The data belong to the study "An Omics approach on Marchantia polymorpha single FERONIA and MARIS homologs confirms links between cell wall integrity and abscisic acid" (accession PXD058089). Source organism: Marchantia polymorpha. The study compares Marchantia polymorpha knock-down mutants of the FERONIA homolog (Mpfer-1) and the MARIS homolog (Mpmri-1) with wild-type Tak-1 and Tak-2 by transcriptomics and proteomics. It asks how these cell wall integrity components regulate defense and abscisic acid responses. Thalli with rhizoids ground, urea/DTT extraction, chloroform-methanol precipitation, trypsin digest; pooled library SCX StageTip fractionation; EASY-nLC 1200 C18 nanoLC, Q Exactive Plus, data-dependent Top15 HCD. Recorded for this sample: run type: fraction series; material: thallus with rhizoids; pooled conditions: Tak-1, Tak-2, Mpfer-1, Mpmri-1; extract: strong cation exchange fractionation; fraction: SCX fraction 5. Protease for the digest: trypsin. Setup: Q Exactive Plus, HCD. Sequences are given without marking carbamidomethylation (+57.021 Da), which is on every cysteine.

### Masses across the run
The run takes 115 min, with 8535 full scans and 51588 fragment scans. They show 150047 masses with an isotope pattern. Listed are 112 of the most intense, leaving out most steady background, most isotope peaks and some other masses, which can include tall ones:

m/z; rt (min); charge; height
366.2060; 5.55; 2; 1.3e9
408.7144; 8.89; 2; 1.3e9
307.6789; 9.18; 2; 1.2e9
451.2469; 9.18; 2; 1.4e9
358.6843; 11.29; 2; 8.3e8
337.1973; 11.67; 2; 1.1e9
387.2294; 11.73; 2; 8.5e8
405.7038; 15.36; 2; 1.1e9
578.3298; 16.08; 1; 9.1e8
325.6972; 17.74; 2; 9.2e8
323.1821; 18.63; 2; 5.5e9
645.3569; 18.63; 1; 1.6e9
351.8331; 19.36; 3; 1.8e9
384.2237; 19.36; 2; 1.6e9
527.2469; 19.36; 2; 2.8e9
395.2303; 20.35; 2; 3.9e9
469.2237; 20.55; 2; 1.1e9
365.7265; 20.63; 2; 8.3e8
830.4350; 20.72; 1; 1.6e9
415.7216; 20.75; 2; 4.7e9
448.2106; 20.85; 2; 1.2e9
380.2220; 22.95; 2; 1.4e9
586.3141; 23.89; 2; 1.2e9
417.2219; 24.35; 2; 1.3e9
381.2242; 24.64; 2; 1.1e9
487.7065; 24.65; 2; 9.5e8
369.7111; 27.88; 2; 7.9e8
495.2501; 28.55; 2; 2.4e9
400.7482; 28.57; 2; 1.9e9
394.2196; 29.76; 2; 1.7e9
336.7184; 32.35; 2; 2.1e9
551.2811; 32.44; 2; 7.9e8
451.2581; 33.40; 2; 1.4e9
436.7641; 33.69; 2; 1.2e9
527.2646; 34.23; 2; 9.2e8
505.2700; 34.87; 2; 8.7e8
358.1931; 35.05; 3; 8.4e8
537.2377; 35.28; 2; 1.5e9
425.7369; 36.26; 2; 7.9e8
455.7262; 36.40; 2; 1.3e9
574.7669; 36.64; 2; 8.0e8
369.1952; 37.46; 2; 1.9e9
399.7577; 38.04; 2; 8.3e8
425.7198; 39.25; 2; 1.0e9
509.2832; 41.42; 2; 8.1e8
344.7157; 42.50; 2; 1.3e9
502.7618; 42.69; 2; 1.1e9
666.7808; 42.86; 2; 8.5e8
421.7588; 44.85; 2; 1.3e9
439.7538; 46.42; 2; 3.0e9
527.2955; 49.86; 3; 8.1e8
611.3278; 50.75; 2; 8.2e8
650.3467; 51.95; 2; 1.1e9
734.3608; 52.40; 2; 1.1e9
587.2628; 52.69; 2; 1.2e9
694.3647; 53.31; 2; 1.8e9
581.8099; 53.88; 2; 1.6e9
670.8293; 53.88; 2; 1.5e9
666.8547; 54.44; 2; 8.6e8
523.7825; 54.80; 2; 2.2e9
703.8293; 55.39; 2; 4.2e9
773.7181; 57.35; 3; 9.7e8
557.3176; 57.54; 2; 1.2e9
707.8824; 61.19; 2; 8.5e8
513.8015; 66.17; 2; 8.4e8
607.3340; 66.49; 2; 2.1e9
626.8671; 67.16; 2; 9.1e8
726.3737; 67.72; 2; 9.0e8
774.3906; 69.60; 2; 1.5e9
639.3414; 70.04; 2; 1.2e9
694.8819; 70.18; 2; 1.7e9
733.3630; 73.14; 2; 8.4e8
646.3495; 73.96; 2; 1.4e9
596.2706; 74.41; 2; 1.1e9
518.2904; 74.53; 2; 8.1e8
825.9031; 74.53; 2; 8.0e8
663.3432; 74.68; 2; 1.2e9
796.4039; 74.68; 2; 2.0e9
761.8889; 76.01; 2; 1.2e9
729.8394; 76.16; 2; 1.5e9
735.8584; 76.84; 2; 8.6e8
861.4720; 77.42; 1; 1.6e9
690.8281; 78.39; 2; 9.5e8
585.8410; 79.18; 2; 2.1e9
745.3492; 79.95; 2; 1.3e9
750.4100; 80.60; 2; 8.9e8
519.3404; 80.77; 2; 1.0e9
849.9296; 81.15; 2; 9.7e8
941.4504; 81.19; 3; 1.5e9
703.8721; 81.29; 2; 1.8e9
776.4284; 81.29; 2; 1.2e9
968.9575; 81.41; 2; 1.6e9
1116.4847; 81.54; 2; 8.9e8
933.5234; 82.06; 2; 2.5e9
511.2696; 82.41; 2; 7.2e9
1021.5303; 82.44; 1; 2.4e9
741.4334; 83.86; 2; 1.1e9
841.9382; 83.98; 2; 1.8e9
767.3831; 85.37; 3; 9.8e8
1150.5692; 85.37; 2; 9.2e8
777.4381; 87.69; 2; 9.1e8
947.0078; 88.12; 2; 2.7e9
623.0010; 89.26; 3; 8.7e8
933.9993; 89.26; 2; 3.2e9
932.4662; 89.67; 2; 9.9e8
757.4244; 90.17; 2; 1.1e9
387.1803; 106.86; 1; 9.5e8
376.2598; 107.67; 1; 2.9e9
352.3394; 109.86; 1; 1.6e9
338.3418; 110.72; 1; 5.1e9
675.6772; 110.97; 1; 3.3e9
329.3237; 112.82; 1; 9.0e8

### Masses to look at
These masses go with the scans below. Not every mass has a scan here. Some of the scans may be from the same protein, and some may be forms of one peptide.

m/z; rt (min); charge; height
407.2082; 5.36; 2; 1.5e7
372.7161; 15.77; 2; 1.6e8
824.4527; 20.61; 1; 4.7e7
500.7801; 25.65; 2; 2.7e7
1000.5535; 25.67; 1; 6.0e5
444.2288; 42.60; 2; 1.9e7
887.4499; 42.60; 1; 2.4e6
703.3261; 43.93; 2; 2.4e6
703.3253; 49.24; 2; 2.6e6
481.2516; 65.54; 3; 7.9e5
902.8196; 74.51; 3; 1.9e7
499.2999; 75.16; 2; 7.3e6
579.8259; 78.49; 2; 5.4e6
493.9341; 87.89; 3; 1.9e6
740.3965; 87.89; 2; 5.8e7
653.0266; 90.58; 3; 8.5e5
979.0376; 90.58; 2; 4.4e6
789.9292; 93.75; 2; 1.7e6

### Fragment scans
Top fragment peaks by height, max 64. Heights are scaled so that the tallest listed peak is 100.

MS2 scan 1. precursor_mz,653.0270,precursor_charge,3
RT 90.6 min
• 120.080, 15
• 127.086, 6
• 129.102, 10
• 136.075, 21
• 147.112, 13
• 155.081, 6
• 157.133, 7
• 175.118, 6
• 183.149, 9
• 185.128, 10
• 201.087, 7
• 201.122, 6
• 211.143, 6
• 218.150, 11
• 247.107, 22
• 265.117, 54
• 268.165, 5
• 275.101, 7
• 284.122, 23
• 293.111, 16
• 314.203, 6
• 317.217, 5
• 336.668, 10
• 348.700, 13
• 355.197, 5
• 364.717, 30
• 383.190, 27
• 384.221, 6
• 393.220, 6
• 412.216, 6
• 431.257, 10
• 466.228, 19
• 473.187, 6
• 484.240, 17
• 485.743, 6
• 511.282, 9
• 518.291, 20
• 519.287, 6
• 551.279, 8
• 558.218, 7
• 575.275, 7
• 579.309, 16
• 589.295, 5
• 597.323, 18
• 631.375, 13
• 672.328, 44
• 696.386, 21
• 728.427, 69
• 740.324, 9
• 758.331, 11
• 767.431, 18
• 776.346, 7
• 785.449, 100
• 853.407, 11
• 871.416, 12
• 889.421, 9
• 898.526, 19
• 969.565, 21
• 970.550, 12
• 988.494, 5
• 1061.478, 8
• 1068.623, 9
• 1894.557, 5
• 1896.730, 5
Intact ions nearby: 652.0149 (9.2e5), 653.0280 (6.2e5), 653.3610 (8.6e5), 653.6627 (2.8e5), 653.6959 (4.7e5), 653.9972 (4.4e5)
Annotated peaks:
- 147.112: y1 +K
- 218.150: y2 +A
- 317.217: y3 +V
- 431.257: y4 +N
- 518.291: y5 +S
- 631.375: y6 +L
- 728.427: y7 +P
- 364.717: y7^2
- 785.449: y8 +G
- 898.526: y9 +L
- 969.565: y10 +A
- 293.111: b2 +EY
- 776.346: b7
- 889.421: b8 +I
- 988.494: b9 +V
- 129.102: y1-H2O
- 201.122: y2-NH3
- 767.431: y8-H2O
- 384.221: y8-H2O^2
- 275.101: b2-H2O
- 558.218: b5-H2O
- 758.331: b7-H2O
- 871.416: b8-H2O
- 265.117: a2
- 127.086: int(PG-CO)
- 155.081: int(PG)
- 157.133: int(AL-CO)
- 183.149: int(PL-CO)
- 185.128: int(AL)
- 211.143: int(PL)
- 268.165: int(LGP)
- 284.122: int(PGE)
- 314.203: int(VTI)
- 355.197: int(GPLS)
- 383.190: int(PGEV)
- 412.216: int(PLSN)
- 484.240: int(PGEVT)
- 511.282: int(PLSNV)
- 597.323: int(PGEVTI)
- 136.075: Imm-Y
Plausible peptides:
* EYPGEVTIVALGPLSNVAK	firm, 99%
From: uridine nucleosidase (MARPO_0013s0094, A0A2R6XID3)

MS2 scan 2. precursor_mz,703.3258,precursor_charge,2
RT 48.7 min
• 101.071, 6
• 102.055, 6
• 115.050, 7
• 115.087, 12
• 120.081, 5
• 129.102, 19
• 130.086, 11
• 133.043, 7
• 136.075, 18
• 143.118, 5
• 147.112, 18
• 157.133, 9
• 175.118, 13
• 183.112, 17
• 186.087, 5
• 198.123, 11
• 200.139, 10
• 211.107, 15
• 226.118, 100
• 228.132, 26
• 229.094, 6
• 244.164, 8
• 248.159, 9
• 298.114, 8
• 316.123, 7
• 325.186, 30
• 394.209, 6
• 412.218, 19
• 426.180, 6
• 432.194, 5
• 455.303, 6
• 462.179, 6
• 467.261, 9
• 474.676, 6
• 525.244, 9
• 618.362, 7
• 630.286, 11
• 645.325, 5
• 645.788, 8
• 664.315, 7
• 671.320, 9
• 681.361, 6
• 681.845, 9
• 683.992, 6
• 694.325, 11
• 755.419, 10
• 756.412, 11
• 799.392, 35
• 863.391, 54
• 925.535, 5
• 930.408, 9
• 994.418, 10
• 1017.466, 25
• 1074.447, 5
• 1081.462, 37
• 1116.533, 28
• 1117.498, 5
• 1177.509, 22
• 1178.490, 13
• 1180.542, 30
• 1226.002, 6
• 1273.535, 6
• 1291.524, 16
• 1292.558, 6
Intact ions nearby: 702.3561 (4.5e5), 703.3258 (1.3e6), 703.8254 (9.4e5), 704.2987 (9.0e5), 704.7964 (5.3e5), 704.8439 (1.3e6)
Annotated peaks:
- 175.118: y1 +R
- 863.391: y7
- 432.194: y7^2
- 1081.462: y9 +SM
- 226.118: b2 +PQ
- 325.186: b3 +V
- 412.218: b4 +S
- 799.392: y7-CH4SO
- 1017.466: y9-CH4SO
- 1116.533: y10-CH4SO
- 645.788: y11-H2O^2
- 394.209: b4-H2O
- 525.244: b5-H2O
- 198.123: a2
- 671.320: precursor-CH4SO^2
- 694.325: precursor-H2O^2
- 101.071: Imm-Q
- 102.055: Imm-E
Plausible peptides:
* PQVSMPEESM(ox)VR	good, 90%
From: uridine nucleosidase (MARPO_0013s0094, A0A2R6XID3)

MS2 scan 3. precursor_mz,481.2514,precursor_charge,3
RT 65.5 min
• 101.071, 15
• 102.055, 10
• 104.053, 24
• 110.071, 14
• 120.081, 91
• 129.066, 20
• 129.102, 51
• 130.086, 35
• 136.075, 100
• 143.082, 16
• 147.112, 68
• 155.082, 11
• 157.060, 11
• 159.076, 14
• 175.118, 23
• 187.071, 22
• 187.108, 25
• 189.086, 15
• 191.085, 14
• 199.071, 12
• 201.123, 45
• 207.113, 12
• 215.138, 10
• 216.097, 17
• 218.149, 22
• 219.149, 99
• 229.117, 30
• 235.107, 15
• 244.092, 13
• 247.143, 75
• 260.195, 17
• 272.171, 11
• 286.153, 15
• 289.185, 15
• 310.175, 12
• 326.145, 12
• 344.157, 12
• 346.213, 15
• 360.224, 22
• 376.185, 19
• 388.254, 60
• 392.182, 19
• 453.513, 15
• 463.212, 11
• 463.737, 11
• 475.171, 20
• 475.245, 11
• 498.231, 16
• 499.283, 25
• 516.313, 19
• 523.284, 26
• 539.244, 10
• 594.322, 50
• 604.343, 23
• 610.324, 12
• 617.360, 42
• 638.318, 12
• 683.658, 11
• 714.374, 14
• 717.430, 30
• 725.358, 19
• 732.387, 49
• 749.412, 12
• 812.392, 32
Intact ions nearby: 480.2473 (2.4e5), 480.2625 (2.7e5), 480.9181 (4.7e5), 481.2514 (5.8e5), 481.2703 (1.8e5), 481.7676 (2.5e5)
Annotated peaks:
- 147.112: y1 +K
- 260.195: y2 +I
- 388.254: y4 +GA
- 516.313: y5 +Q
- 617.360: y6 +T
- 732.387: y7 +D
- 247.143: b2 +VF
- 346.213: b3 +V
- 638.318: b5 +EY
- 129.102: y1-H2O
- 130.086: y1-NH3
- 499.283: y5-NH3
- 714.374: y7-H2O
- 219.149: a2
- 610.324: a5
- 475.245: precursor-NH3^3
- 129.066: int(GA)
- 159.076: int(AD-CO)
- 187.071: int(AD)
- 201.123: int(VE-CO)
- 207.113: int(YA-CO)
- 229.117: int(VE)
- 235.107: int(YA)
- 376.185: int(FVE)
- 392.182: int(VEY)
- 101.071: Imm-Q
- 102.055: Imm-E
- 120.081: Imm-F
- 136.075: Imm-Y
Plausible peptides:
* VFVEYADTQGAIK via the M+1 peak	firm, 99%
From: Splicing factor U2af large subunit (AXG93_698s1280, A0A176VES7)

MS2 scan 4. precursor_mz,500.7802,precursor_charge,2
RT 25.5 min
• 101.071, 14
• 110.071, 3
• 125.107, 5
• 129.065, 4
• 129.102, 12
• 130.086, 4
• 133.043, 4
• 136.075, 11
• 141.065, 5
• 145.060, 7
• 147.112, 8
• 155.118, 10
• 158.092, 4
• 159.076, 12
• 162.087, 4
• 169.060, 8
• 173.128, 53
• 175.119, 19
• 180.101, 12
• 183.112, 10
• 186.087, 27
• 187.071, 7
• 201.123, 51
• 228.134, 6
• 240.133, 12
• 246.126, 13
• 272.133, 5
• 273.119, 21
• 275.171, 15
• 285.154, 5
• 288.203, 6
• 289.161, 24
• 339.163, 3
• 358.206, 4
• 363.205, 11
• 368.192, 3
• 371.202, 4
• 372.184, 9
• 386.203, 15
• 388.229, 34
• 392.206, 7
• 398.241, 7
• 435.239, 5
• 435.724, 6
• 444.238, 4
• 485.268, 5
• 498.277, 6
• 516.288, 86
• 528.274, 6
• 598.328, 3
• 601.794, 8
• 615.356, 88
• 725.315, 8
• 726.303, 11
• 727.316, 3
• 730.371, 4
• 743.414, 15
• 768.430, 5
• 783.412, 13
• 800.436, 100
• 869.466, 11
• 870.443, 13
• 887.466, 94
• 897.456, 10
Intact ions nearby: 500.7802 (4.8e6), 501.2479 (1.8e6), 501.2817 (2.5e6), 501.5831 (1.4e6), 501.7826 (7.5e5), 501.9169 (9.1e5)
Annotated peaks:
- 175.119: y1 +R
- 289.161: y2 +N
- 388.229: y3 +V
- 516.288: y4 +Q
- 615.356: y5 +V
- 743.414: y6 +Q
- 800.436: y7 +G
- 887.466: y8 +S
- 444.238: y8^2
- 201.123: b2 +LS
- 386.203: b4 +GQ
- 485.268: b5 +V
- 158.092: y1-NH3
- 272.133: y2-NH3
- 371.202: y3-NH3
- 498.277: y4-H2O
- 598.328: y5-NH3
- 783.412: y7-NH3
- 392.206: y7-NH3^2
- 870.443: y8-NH3
- 435.724: y8-NH3^2
- 183.112: b2-H2O
- 240.133: b3-H2O
- 368.192: b4-H2O
- 173.128: a2
- 358.206: a4
- 145.060: int(SG)
- 186.087: int(GQ)
- 228.134: int(QV)
- 273.119: int(SGQ)
- 285.154: int(GQV)
- 372.184: int(SGQV)
- 101.071: Imm-Q
Plausible peptides:
* LSGQVQVNR	firm, 99%
From: 50S ribosomal protein L35 (AXG93_1276s1070, A0A176WGX0)

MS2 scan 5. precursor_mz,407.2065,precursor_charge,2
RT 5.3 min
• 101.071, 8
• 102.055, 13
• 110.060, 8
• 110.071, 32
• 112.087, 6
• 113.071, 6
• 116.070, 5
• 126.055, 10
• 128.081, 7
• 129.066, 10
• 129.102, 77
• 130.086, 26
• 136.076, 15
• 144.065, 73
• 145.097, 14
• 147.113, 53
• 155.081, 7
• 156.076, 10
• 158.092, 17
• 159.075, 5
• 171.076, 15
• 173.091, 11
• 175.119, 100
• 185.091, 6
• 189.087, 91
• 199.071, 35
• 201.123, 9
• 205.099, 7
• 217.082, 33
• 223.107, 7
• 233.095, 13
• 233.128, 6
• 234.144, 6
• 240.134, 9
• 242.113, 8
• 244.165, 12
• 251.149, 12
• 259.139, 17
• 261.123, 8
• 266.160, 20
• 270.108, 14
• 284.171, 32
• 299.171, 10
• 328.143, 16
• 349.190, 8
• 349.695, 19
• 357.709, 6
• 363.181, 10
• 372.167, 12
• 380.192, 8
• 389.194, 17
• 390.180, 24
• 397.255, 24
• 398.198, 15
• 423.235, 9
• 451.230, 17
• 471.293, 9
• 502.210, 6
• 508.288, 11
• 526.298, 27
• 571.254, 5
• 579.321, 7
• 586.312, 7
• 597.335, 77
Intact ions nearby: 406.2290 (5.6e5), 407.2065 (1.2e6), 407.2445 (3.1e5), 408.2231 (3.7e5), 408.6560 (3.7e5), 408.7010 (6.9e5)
Annotated peaks:
- 147.113: y1 +K
- 284.171: y2 +H
- 397.255: y3 +L
- 526.298: y4 +E
- 597.335: y5 +A
- 299.171: y5^2
- 349.695: y6^2 +T
- 217.082: b2 +DT
- 129.102: y1-H2O
- 130.086: y1-NH3
- 266.160: y2-H2O
- 508.288: y4-H2O
- 579.321: y5-H2O
- 199.071: b2-H2O
- 270.108: b3-H2O
- 189.087: a2
- 398.198: precursor-H2O^2
- 145.097: int(TA-CO)
- 155.081: int(TA-H2O)
- 173.091: int(TA)
- 251.149: int(LH)
- 380.192: int(ELH)
- 451.230: int(AELH)
- 102.055: Imm-E
- 110.071: Imm-H
Plausible peptides:
* DTAELHK	good, 90%
From: 5'-nucleotidase (Mp_6g21370, A0AAF6BUH6)

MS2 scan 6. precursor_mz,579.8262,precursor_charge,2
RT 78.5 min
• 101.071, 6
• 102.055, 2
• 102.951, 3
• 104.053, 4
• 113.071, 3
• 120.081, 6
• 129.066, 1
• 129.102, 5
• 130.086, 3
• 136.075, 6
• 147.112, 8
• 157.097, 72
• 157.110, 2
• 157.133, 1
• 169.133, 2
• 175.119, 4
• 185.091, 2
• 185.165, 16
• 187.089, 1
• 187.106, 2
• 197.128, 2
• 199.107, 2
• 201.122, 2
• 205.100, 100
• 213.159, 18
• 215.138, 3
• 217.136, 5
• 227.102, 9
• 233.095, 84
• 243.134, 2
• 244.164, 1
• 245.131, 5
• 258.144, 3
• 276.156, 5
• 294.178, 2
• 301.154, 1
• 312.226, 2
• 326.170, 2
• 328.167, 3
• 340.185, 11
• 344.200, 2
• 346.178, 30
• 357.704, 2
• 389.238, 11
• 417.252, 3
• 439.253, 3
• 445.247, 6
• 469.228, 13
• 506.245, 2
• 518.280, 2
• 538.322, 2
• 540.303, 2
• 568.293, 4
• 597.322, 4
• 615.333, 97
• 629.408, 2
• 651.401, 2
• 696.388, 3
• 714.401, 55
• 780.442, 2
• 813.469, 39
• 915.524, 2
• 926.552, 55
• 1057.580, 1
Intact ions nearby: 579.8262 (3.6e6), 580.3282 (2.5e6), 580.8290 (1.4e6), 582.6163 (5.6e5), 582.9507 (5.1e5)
Annotated peaks:
- 147.112: y1 +K
- 276.156: y2 +E
- 389.238: y3 +L
- 518.280: y4 +E
- 615.333: y5 +P
- 714.401: y6 +V
- 357.704: y6^2
- 813.469: y7 +V
- 926.552: y8 +L
- 233.095: b2 +TM
- 346.178: b3 +L
- 445.247: b4 +V
- 129.102: y1-H2O
- 130.086: y1-NH3
- 258.144: y2-H2O
- 597.322: y5-H2O
- 696.388: y6-H2O
- 328.167: b3-H2O
- 205.100: a2
- 417.252: a4
- 169.133: int(VP-CO)
- 185.165: int(LV-CO)
- 197.128: int(VP)
- 199.107: int(PE-CO)
- 213.159: int(LV)
- 215.138: int(EL-CO)
- 217.136: int(ML-CO)
- 227.102: int(PE)
- 243.134: int(EL)
- 245.131: int(ML)
- 312.226: int(LVV)
- 326.170: int(VPE)
- 340.185: int(PEL)
- 344.200: int(MLV)
- 439.253: int(VPEL)
- 469.228: int(PELE)
- 102.055: Imm-E
- 104.053: Imm-M
Plausible peptides:
* TMLVVPELEK	firm, 99%
From: 5'-nucleotidase (Mp_6g21370, A0AAF6BUH6)

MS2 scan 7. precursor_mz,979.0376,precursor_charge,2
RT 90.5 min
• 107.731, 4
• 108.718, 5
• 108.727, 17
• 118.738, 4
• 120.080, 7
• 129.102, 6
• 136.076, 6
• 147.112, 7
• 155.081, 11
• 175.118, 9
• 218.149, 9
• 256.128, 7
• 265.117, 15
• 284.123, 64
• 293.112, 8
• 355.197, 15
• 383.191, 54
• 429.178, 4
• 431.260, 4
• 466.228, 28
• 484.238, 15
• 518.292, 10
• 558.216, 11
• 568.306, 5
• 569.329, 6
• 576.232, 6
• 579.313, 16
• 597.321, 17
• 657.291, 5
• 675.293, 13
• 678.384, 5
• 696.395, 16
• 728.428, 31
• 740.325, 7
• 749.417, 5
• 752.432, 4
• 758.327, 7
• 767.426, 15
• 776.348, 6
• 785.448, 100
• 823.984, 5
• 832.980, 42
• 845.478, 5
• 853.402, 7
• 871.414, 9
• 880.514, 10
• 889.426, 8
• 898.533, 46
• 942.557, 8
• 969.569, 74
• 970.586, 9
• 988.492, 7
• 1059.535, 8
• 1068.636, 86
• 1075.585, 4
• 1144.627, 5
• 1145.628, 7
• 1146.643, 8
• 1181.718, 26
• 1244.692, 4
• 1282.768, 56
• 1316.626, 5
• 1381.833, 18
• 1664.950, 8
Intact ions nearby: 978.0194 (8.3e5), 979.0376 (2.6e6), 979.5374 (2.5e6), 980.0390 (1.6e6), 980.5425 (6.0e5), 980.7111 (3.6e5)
Same neutral mass as scan 1, at another charge and at about the same time. The peaks in common include scan 1's y1, y2, y4, y5, y7, y8, y9 and y10.
Annotated peaks:
- 147.112: y1 +K
- 218.149: y2 +A
- 431.260: y4 +NV
- 518.292: y5 +S
- 728.428: y7 +PL
- 785.448: y8 +G
- 898.533: y9 +L
- 969.569: y10 +A
- 1068.636: y11 +V
- 1181.718: y12 +I
- 1282.768: y13 +T
- 1381.833: y14 +V
- 1664.950: y17 +PGE
- 832.980: y17^2
- 293.112: b2 +EY
- 576.232: b5 +PGE
- 675.293: b6 +V
- 776.348: b7 +T
- 889.426: b8 +I
- 988.492: b9 +V
- 1059.535: b10 +A
- 129.102: y1-H2O
- 880.514: y9-H2O
- 429.178: b4-H2O
- 558.216: b5-H2O
- 657.291: b6-H2O
- 758.327: b7-H2O
- 871.414: b8-H2O
- 265.117: a2
- 155.081: int(PG)
- 284.123: int(PGE)
- 355.197: int(GPLS)
- 383.191: int(PGEV)
- 484.238: int(PGEVT)
- 597.321: int(PGEVTI)
- 136.076: Imm-Y
Plausible peptides:
* EYPGEVTIVALGPLSNVAK	firm, 99%
From: uridine nucleosidase (MARPO_0013s0094, A0A2R6XID3)

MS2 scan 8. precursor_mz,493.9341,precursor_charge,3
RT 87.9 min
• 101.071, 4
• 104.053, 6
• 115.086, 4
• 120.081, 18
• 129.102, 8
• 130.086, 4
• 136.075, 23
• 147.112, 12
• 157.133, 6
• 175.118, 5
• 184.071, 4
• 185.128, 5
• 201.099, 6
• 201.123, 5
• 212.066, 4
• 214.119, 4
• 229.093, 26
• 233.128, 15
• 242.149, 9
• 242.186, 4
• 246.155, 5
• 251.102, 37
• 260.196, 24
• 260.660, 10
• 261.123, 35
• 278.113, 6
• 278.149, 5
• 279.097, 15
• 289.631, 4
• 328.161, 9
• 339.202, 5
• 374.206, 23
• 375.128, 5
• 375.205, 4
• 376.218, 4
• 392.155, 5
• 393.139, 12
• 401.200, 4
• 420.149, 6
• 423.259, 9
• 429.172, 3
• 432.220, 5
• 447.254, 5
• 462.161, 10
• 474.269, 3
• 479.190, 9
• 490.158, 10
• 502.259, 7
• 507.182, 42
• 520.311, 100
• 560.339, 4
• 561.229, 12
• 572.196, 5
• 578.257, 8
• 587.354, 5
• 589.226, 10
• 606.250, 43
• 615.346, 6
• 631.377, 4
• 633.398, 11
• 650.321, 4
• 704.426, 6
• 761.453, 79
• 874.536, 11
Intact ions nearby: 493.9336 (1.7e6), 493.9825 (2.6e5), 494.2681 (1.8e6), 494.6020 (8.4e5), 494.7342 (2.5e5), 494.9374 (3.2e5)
Annotated peaks:
- 147.112: y1 +K
- 260.196: y2 +L
- 423.259: y3 +Y
- 520.311: y4 +P
- 260.660: y4^2
- 633.398: y5 +L
- 704.426: y6 +A
- 761.453: y7 +G
- 874.536: y8 +I
- 279.097: b2 +DY
- 393.139: b3 +N
- 507.182: b4 +N
- 606.250: b5 +V
- 129.102: y1-H2O
- 130.086: y1-NH3
- 242.186: y2-H2O
- 375.128: b3-H2O
- 490.158: b4-NH3
- 589.226: b5-NH3
- 251.102: a2
- 479.190: a4
- 578.257: a5
- 157.133: int(AL-CO)
- 185.128: int(AL)
- 201.099: int(NN-CO)
- 214.119: int(NV)
- 229.093: int(NN)
- 233.128: int(PY-CO)
- 242.149: int(IGA)
- 261.123: int(PY)
- 278.113: int(YN)
- 328.161: int(NNV)
- 339.202: int(GALP)
- 374.206: int(LPY)
- 392.155: int(YNN)
- 136.075: Imm-Y
Plausible peptides:
* DYNNVIGALPYLK	firm, 99%
From: 50S ribosomal protein L35 (AXG93_1276s1070, A0A176WGX0)

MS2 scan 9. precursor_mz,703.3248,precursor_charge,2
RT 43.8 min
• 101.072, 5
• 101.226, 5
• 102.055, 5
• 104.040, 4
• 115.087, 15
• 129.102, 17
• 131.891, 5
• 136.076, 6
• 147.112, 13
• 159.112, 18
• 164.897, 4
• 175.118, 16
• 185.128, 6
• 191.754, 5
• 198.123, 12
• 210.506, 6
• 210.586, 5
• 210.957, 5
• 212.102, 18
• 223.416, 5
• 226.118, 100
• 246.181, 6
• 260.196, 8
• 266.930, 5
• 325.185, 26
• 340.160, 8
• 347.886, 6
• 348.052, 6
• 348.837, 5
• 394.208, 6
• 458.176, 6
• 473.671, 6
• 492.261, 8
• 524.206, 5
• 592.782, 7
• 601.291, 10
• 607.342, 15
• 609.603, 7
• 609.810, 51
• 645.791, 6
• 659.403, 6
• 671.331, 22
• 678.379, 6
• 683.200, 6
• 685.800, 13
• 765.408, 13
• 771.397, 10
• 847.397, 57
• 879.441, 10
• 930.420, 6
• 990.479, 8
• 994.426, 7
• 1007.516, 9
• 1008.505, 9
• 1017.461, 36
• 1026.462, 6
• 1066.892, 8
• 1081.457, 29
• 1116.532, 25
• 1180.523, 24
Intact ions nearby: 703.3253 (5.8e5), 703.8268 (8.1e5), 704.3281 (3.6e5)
Same precursor as scan 2, but 5 min earlier. A modification may sit on another residue here, which would move the fragments between the two sites. The peaks in common include that scan's b2, b3, y1 and y9.
Annotated peaks:
- 175.118: y1 +R
- 492.261: y4 +SMV
- 847.397: y7 +PEE
- 994.426: y8 +M(ox)
- 1081.457: y9 +S
- 1180.523: y10 +V
- 226.118: b2 +PQ
- 325.185: b3 +V
- 1017.461: y9-CH4SO
- 1116.532: y10-CH4SO
- 645.791: y11-H2O^2
- 394.208: b4-H2O
- 198.123: a2
- 101.072: Imm-Q
- 102.055: Imm-E
Plausible peptides:
* PQVSM(ox)PEESMVR	firm, 99%
From: uridine nucleosidase (MARPO_0013s0094, A0A2R6XID3)
Further peaks fit a co-eluting peptide: SVPNQNSAPSYIK (2+, m/z 702.86): y1 147.112, y2 260.196, y5 607.342, y6 678.379, y7 765.408, y9 1007.516

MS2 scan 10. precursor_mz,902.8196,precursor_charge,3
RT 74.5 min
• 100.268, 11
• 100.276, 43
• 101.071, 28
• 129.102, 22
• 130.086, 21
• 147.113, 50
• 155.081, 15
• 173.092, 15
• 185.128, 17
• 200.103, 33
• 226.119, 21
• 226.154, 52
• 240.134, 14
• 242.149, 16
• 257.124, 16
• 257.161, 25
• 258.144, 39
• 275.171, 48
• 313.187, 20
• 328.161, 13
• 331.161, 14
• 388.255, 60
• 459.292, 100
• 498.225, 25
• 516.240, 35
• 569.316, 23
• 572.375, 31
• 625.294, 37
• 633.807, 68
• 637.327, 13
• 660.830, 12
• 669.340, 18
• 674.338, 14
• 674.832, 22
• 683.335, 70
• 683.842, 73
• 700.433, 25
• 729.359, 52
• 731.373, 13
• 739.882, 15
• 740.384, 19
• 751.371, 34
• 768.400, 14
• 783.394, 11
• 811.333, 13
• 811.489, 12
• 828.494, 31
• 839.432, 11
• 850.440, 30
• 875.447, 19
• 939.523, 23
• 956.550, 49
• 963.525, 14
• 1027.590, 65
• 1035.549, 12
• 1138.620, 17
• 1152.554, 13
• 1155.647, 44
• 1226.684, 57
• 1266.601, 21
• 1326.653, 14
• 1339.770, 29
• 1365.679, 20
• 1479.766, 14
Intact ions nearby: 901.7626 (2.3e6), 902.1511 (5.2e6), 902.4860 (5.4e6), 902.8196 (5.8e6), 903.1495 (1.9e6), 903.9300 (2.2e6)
Annotated peaks:
- 147.113: y1 +K
- 275.171: y2 +Q
- 388.255: y3 +L
- 459.292: y4 +A
- 572.375: y5 +I
- 700.433: y6 +Q
- 828.494: y7 +Q
- 956.550: y8 +Q
- 1027.590: y9 +A
- 1155.647: y10 +Q
- 1226.684: y11 +A
- 1339.770: y12 +L
- 173.092: b2 +AT
- 331.161: b4 +AS
- 516.240: b6 +GQ
- 1152.554: b12
- 1266.601: b13 +N
- 633.807: b13^2
- 1365.679: b14 +V
- 683.335: b14^2
- 739.882: b15^2 +L
- 839.432: b17^2 +AQ
- 129.102: y1-H2O
- 130.086: y1-NH3
- 257.161: y2-H2O
- 258.144: y2-NH3
- 939.523: y8-NH3
- 1138.620: y10-NH3
- 155.081: b2-H2O
- 226.119: b3-H2O
- 498.225: b6-H2O
- 625.294: b13-NH3^2
- 674.338: b14-H2O^2
- 674.832: b14-NH3^2
- 731.373: b15-NH3^2
- 185.128: int(LA)
- 200.103: int(QA)
- 226.154: int(PK)
- 242.149: int(QI)
- 257.124: int(QQ)
- 313.187: int(LAQ)
- 328.161: int(QAQ)
- 637.327: int(PKPDQA)
- 101.071: Imm-Q
- 683.842: b14^2 isotope
- 740.384: b15^2 isotope
Plausible peptides:
* ATASGQPKPDQANVLAQAQQQIALQK via the M+2 peak	firm, 99%
From: Splicing factor U2af large subunit (AXG93_698s1280, A0A176VES7)

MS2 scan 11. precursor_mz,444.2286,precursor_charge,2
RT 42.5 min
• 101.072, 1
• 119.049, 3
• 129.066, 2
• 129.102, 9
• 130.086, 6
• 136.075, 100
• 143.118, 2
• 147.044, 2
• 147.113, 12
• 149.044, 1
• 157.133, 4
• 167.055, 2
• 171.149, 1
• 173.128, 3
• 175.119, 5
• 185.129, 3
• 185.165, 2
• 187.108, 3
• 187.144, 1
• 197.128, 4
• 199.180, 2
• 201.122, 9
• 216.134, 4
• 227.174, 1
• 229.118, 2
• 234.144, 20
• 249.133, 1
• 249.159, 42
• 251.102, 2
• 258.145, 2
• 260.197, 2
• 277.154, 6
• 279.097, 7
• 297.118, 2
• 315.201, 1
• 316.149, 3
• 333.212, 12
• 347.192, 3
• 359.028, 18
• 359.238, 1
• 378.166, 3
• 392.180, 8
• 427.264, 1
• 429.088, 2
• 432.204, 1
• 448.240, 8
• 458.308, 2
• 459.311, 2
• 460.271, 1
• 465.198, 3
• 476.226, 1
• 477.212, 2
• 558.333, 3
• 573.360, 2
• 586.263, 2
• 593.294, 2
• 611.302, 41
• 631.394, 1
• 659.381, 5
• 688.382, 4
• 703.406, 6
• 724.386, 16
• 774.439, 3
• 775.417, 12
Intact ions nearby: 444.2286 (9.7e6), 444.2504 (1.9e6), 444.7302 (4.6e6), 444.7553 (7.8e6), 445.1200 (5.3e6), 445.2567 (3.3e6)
Annotated peaks:
- 147.113: y1 +K
- 234.144: y2 +S
- 333.212: y3 +V
- 448.240: y4 +D
- 611.302: y5 +Y
- 724.386: y6 +L
- 277.154: b2 +YL
- 129.102: y1-H2O
- 130.086: y1-NH3
- 216.134: y2-H2O
- 315.201: y3-H2O
- 593.294: y5-H2O
- 249.159: a2
- 187.108: int(VS)
- 251.102: int(YD-CO)
- 279.097: int(YD)
- 378.166: int(YDV)
- 392.180: int(LYD)
- 465.198: int(YDVS)
- 136.075: Imm-Y
Plausible peptides:
* YLYDVSK	firm, 99%
From: uridine nucleosidase (MARPO_0013s0094, A0A2R6XID3)
Further peaks fit a co-eluting peptide: ISDLIAEK (2+, m/z 444.76): b2 201.122, b3 316.149, y3 347.192, y5 573.360, y6 688.382, y7 775.417

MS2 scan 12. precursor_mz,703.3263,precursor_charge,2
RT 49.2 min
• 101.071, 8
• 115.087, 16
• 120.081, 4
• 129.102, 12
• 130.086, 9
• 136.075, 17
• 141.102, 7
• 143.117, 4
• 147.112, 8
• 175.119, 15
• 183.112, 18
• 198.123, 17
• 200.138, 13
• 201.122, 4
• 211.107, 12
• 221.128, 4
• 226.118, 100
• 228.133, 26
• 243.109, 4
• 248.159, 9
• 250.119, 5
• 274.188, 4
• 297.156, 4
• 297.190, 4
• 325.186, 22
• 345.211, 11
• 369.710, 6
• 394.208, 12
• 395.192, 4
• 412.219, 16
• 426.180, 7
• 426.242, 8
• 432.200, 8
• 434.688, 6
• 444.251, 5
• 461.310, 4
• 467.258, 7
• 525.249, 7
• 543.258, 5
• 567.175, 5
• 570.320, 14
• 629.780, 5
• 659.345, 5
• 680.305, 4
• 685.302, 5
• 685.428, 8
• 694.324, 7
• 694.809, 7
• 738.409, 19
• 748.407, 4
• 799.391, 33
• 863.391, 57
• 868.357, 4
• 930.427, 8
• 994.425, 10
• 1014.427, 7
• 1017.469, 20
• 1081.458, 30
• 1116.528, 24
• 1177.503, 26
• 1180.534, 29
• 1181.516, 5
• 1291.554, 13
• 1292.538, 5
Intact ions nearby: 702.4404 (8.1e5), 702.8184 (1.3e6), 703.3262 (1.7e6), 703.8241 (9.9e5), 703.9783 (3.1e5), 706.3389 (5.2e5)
The same precursor as scan 2. The peaks in common include that scan's b2, b3, b4, y1, y7, y7^2 and y9.
Annotated peaks:
- 175.119: y1 +R
- 274.188: y2 +V
- 863.391: y7
- 432.200: y7^2
- 994.425: y8 +M
- 1081.458: y9 +S
- 1180.534: y10 +V
- 226.118: b2 +PQ
- 325.186: b3 +V
- 412.219: b4 +S
- 543.258: b5 +M
- 799.391: y7-CH4SO
- 930.427: y8-CH4SO
- 1017.469: y9-CH4SO
- 1116.528: y10-CH4SO
- 1291.554: y11-NH3
- 394.208: b4-H2O
- 395.192: b4-NH3
- 525.249: b5-H2O
- 198.123: a2
- 297.190: a3
- 694.324: precursor-H2O^2
- 694.809: precursor-NH3^2
- 200.138: int(QV-CO)
- 228.133: int(QV)
- 101.071: Imm-Q
Plausible peptides:
* PQVSMPEESM(ox)VR	firm, 99%
From: uridine nucleosidase (MARPO_0013s0094, A0A2R6XID3)

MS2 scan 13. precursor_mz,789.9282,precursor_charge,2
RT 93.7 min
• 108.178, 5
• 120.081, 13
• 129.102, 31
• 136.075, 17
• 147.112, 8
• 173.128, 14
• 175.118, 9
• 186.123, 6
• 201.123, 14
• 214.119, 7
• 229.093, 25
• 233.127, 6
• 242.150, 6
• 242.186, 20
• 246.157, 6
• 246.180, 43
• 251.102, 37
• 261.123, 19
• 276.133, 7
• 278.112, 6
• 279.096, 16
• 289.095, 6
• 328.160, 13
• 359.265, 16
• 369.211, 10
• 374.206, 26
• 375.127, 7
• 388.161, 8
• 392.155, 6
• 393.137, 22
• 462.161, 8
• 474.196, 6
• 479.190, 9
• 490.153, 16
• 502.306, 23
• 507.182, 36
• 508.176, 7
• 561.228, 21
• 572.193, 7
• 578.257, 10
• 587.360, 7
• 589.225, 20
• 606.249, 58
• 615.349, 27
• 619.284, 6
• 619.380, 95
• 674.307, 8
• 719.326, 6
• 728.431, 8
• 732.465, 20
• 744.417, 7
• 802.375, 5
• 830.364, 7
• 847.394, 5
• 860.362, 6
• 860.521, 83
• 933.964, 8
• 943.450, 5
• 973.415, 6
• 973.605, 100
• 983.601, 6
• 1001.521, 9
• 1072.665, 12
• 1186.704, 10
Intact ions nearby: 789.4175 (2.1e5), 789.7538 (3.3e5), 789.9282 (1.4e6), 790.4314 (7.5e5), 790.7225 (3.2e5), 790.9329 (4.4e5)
Relative to scan 8, this peptide measures about 99.06 Da heavier. Shared peaks include that scan's b2, b3, b4 and b5. Shifted by that mass: scan 8's y1 to 246.180 (y2 here), y2 to 359.265 (y3 here), y4 to 619.380 (y5 here), y5 to 732.465 (y6 here), y7 to 860.521 (y8 here).
Annotated peaks:
- 246.180: y2 +KV
- 359.265: y3 +L
- 619.380: y5 +PY
- 732.465: y6 +L
- 860.521: y8 +GA
- 973.605: y9 +I
- 1072.665: y10 +V
- 1186.704: y11 +N
- 279.096: b2 +DY
- 393.137: b3 +N
- 507.182: b4 +N
- 606.249: b5 +V
- 719.326: b6 +I
- 847.394: b8 +GA
- 375.127: b3-H2O
- 490.153: b4-NH3
- 589.225: b5-NH3
- 830.364: b8-NH3
- 943.450: b9-NH3
- 251.102: a2
- 479.190: a4
- 578.257: a5
- 186.123: int(NV-CO)
- 214.119: int(NV)
- 229.093: int(NN)
- 233.127: int(PY-CO)
- 242.150: int(IGA)
- 242.186: int(LK)
- 261.123: int(PY)
- 278.112: int(YN)
- 328.160: int(NNV)
- 374.206: int(LPY)
- 392.155: int(YNN)
- 136.075: Imm-Y
Plausible peptides:
* DYNNVIGALPYLKV	firm, 99%
From: 50S ribosomal protein L35 (AXG93_1276s1070, A0A176WGX0)

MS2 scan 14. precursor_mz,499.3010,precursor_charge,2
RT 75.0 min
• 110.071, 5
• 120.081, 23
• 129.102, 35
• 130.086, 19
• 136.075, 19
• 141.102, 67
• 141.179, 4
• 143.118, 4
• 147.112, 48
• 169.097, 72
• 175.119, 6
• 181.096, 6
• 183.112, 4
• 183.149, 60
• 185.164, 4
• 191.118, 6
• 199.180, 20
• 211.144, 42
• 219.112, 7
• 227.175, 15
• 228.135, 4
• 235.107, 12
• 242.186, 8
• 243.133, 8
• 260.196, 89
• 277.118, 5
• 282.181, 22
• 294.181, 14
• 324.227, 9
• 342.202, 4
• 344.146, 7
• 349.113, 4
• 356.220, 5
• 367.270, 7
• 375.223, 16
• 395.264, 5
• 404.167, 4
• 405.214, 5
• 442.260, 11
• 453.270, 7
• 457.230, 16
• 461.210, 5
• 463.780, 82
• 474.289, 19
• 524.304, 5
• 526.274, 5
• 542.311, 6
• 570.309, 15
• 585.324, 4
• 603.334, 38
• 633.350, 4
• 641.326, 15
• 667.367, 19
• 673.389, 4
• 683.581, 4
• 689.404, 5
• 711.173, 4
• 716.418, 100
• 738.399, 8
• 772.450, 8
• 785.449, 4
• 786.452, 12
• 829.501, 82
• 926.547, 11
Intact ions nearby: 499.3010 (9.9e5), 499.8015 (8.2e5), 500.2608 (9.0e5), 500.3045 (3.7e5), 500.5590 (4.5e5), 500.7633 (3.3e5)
Annotated peaks:
- 147.112: y1 +K
- 260.196: y2 +L
- 375.223: y3 +D
- 474.289: y4 +V
- 603.334: y5 +E
- 716.418: y6 +L
- 829.501: y7 +L
- 926.547: y8 +P
- 463.780: y8^2
- 169.097: b2 +AP
- 282.181: b3 +L
- 395.264: b4 +L
- 524.304: b5 +E
- 738.399: b7 +VD
- 129.102: y1-H2O
- 130.086: y1-NH3
- 242.186: y2-H2O
- 585.324: y5-H2O
- 141.102: a2
- 367.270: a4
- 183.149: int(PL-CO)
- 199.180: int(LL-CO)
- 211.144: int(PL)
- 227.175: int(LL)
- 243.133: int(LE)
- 324.227: int(PLL)
- 342.202: int(LEV)
- 344.146: int(EVD)
- 356.220: int(LLE)
- 453.270: int(PLLE)
- 457.230: int(LEVD)
- 667.367: int(PLLEVD)
Plausible peptides:
* APLLEVDLK	firm, 99%
From: 5'-nucleotidase (Mp_6g21370, A0AAF6BUH6)

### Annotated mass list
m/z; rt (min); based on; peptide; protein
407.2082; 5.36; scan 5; DTAELHK; 5'-nucleotidase (A0AAF6BUH6)
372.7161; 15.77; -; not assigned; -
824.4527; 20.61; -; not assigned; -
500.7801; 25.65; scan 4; LSGQVQVNR; 50S ribosomal protein L35 (A0A176WGX0)
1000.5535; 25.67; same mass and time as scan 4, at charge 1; LSGQVQVNR; 50S ribosomal protein L35 (A0A176WGX0)
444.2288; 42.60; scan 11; YLYDVSK; uridine nucleosidase (A0A2R6XID3)
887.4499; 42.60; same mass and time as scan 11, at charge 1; YLYDVSK; uridine nucleosidase (A0A2R6XID3)
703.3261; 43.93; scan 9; PQVSM(ox)PEESMVR; uridine nucleosidase (A0A2R6XID3)
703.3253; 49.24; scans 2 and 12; PQVSMPEESM(ox)VR; uridine nucleosidase (A0A2R6XID3)
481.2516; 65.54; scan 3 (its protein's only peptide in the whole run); VFVEYADTQGAIK via the M+1 peak; Splicing factor U2af large subunit (A0A176VES7) (rests on one peptide)
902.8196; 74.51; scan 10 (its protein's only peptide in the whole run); ATASGQPKPDQANVLAQAQQQIALQK via the M+2 peak; Splicing factor U2af large subunit (A0A176VES7) (rests on one peptide)
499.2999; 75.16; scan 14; APLLEVDLK; 5'-nucleotidase (A0AAF6BUH6)
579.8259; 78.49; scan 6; TMLVVPELEK; 5'-nucleotidase (A0AAF6BUH6)
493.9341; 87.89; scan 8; DYNNVIGALPYLK; 50S ribosomal protein L35 (A0A176WGX0)
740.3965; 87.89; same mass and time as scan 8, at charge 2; DYNNVIGALPYLK; 50S ribosomal protein L35 (A0A176WGX0)
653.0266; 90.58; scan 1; EYPGEVTIVALGPLSNVAK; uridine nucleosidase (A0A2R6XID3)
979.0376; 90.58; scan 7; EYPGEVTIVALGPLSNVAK; uridine nucleosidase (A0A2R6XID3)
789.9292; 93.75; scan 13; DYNNVIGALPYLKV; 50S ribosomal protein L35 (A0A176WGX0)

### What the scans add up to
- Scans 1, 2, 7, 9, 11 and 12: 3 peptides of uridine nucleosidase (MARPO_0013s0094, A0A2R6XID3). These scans cover residues 2-13, 129-147 and 231-237 of its 331 residues.
- Scans 3 and 10: 2 peptides of Splicing factor U2af large subunit (AXG93_698s1280, A0A176VES7). These scans cover residues 411-436 and 541-553 of its 585 residues.
- Scans 4, 8 and 13: 3 peptides of 50S ribosomal protein L35 (AXG93_1276s1070, A0A176WGX0). These scans cover residues 118-126 and 128-141 of its 145 residues.
- Scans 5, 6 and 14: 3 peptides of 5'-nucleotidase (Mp_6g21370, A0AAF6BUH6). These scans cover residues 417-425, 505-514 and 521-527 of its 651 residues.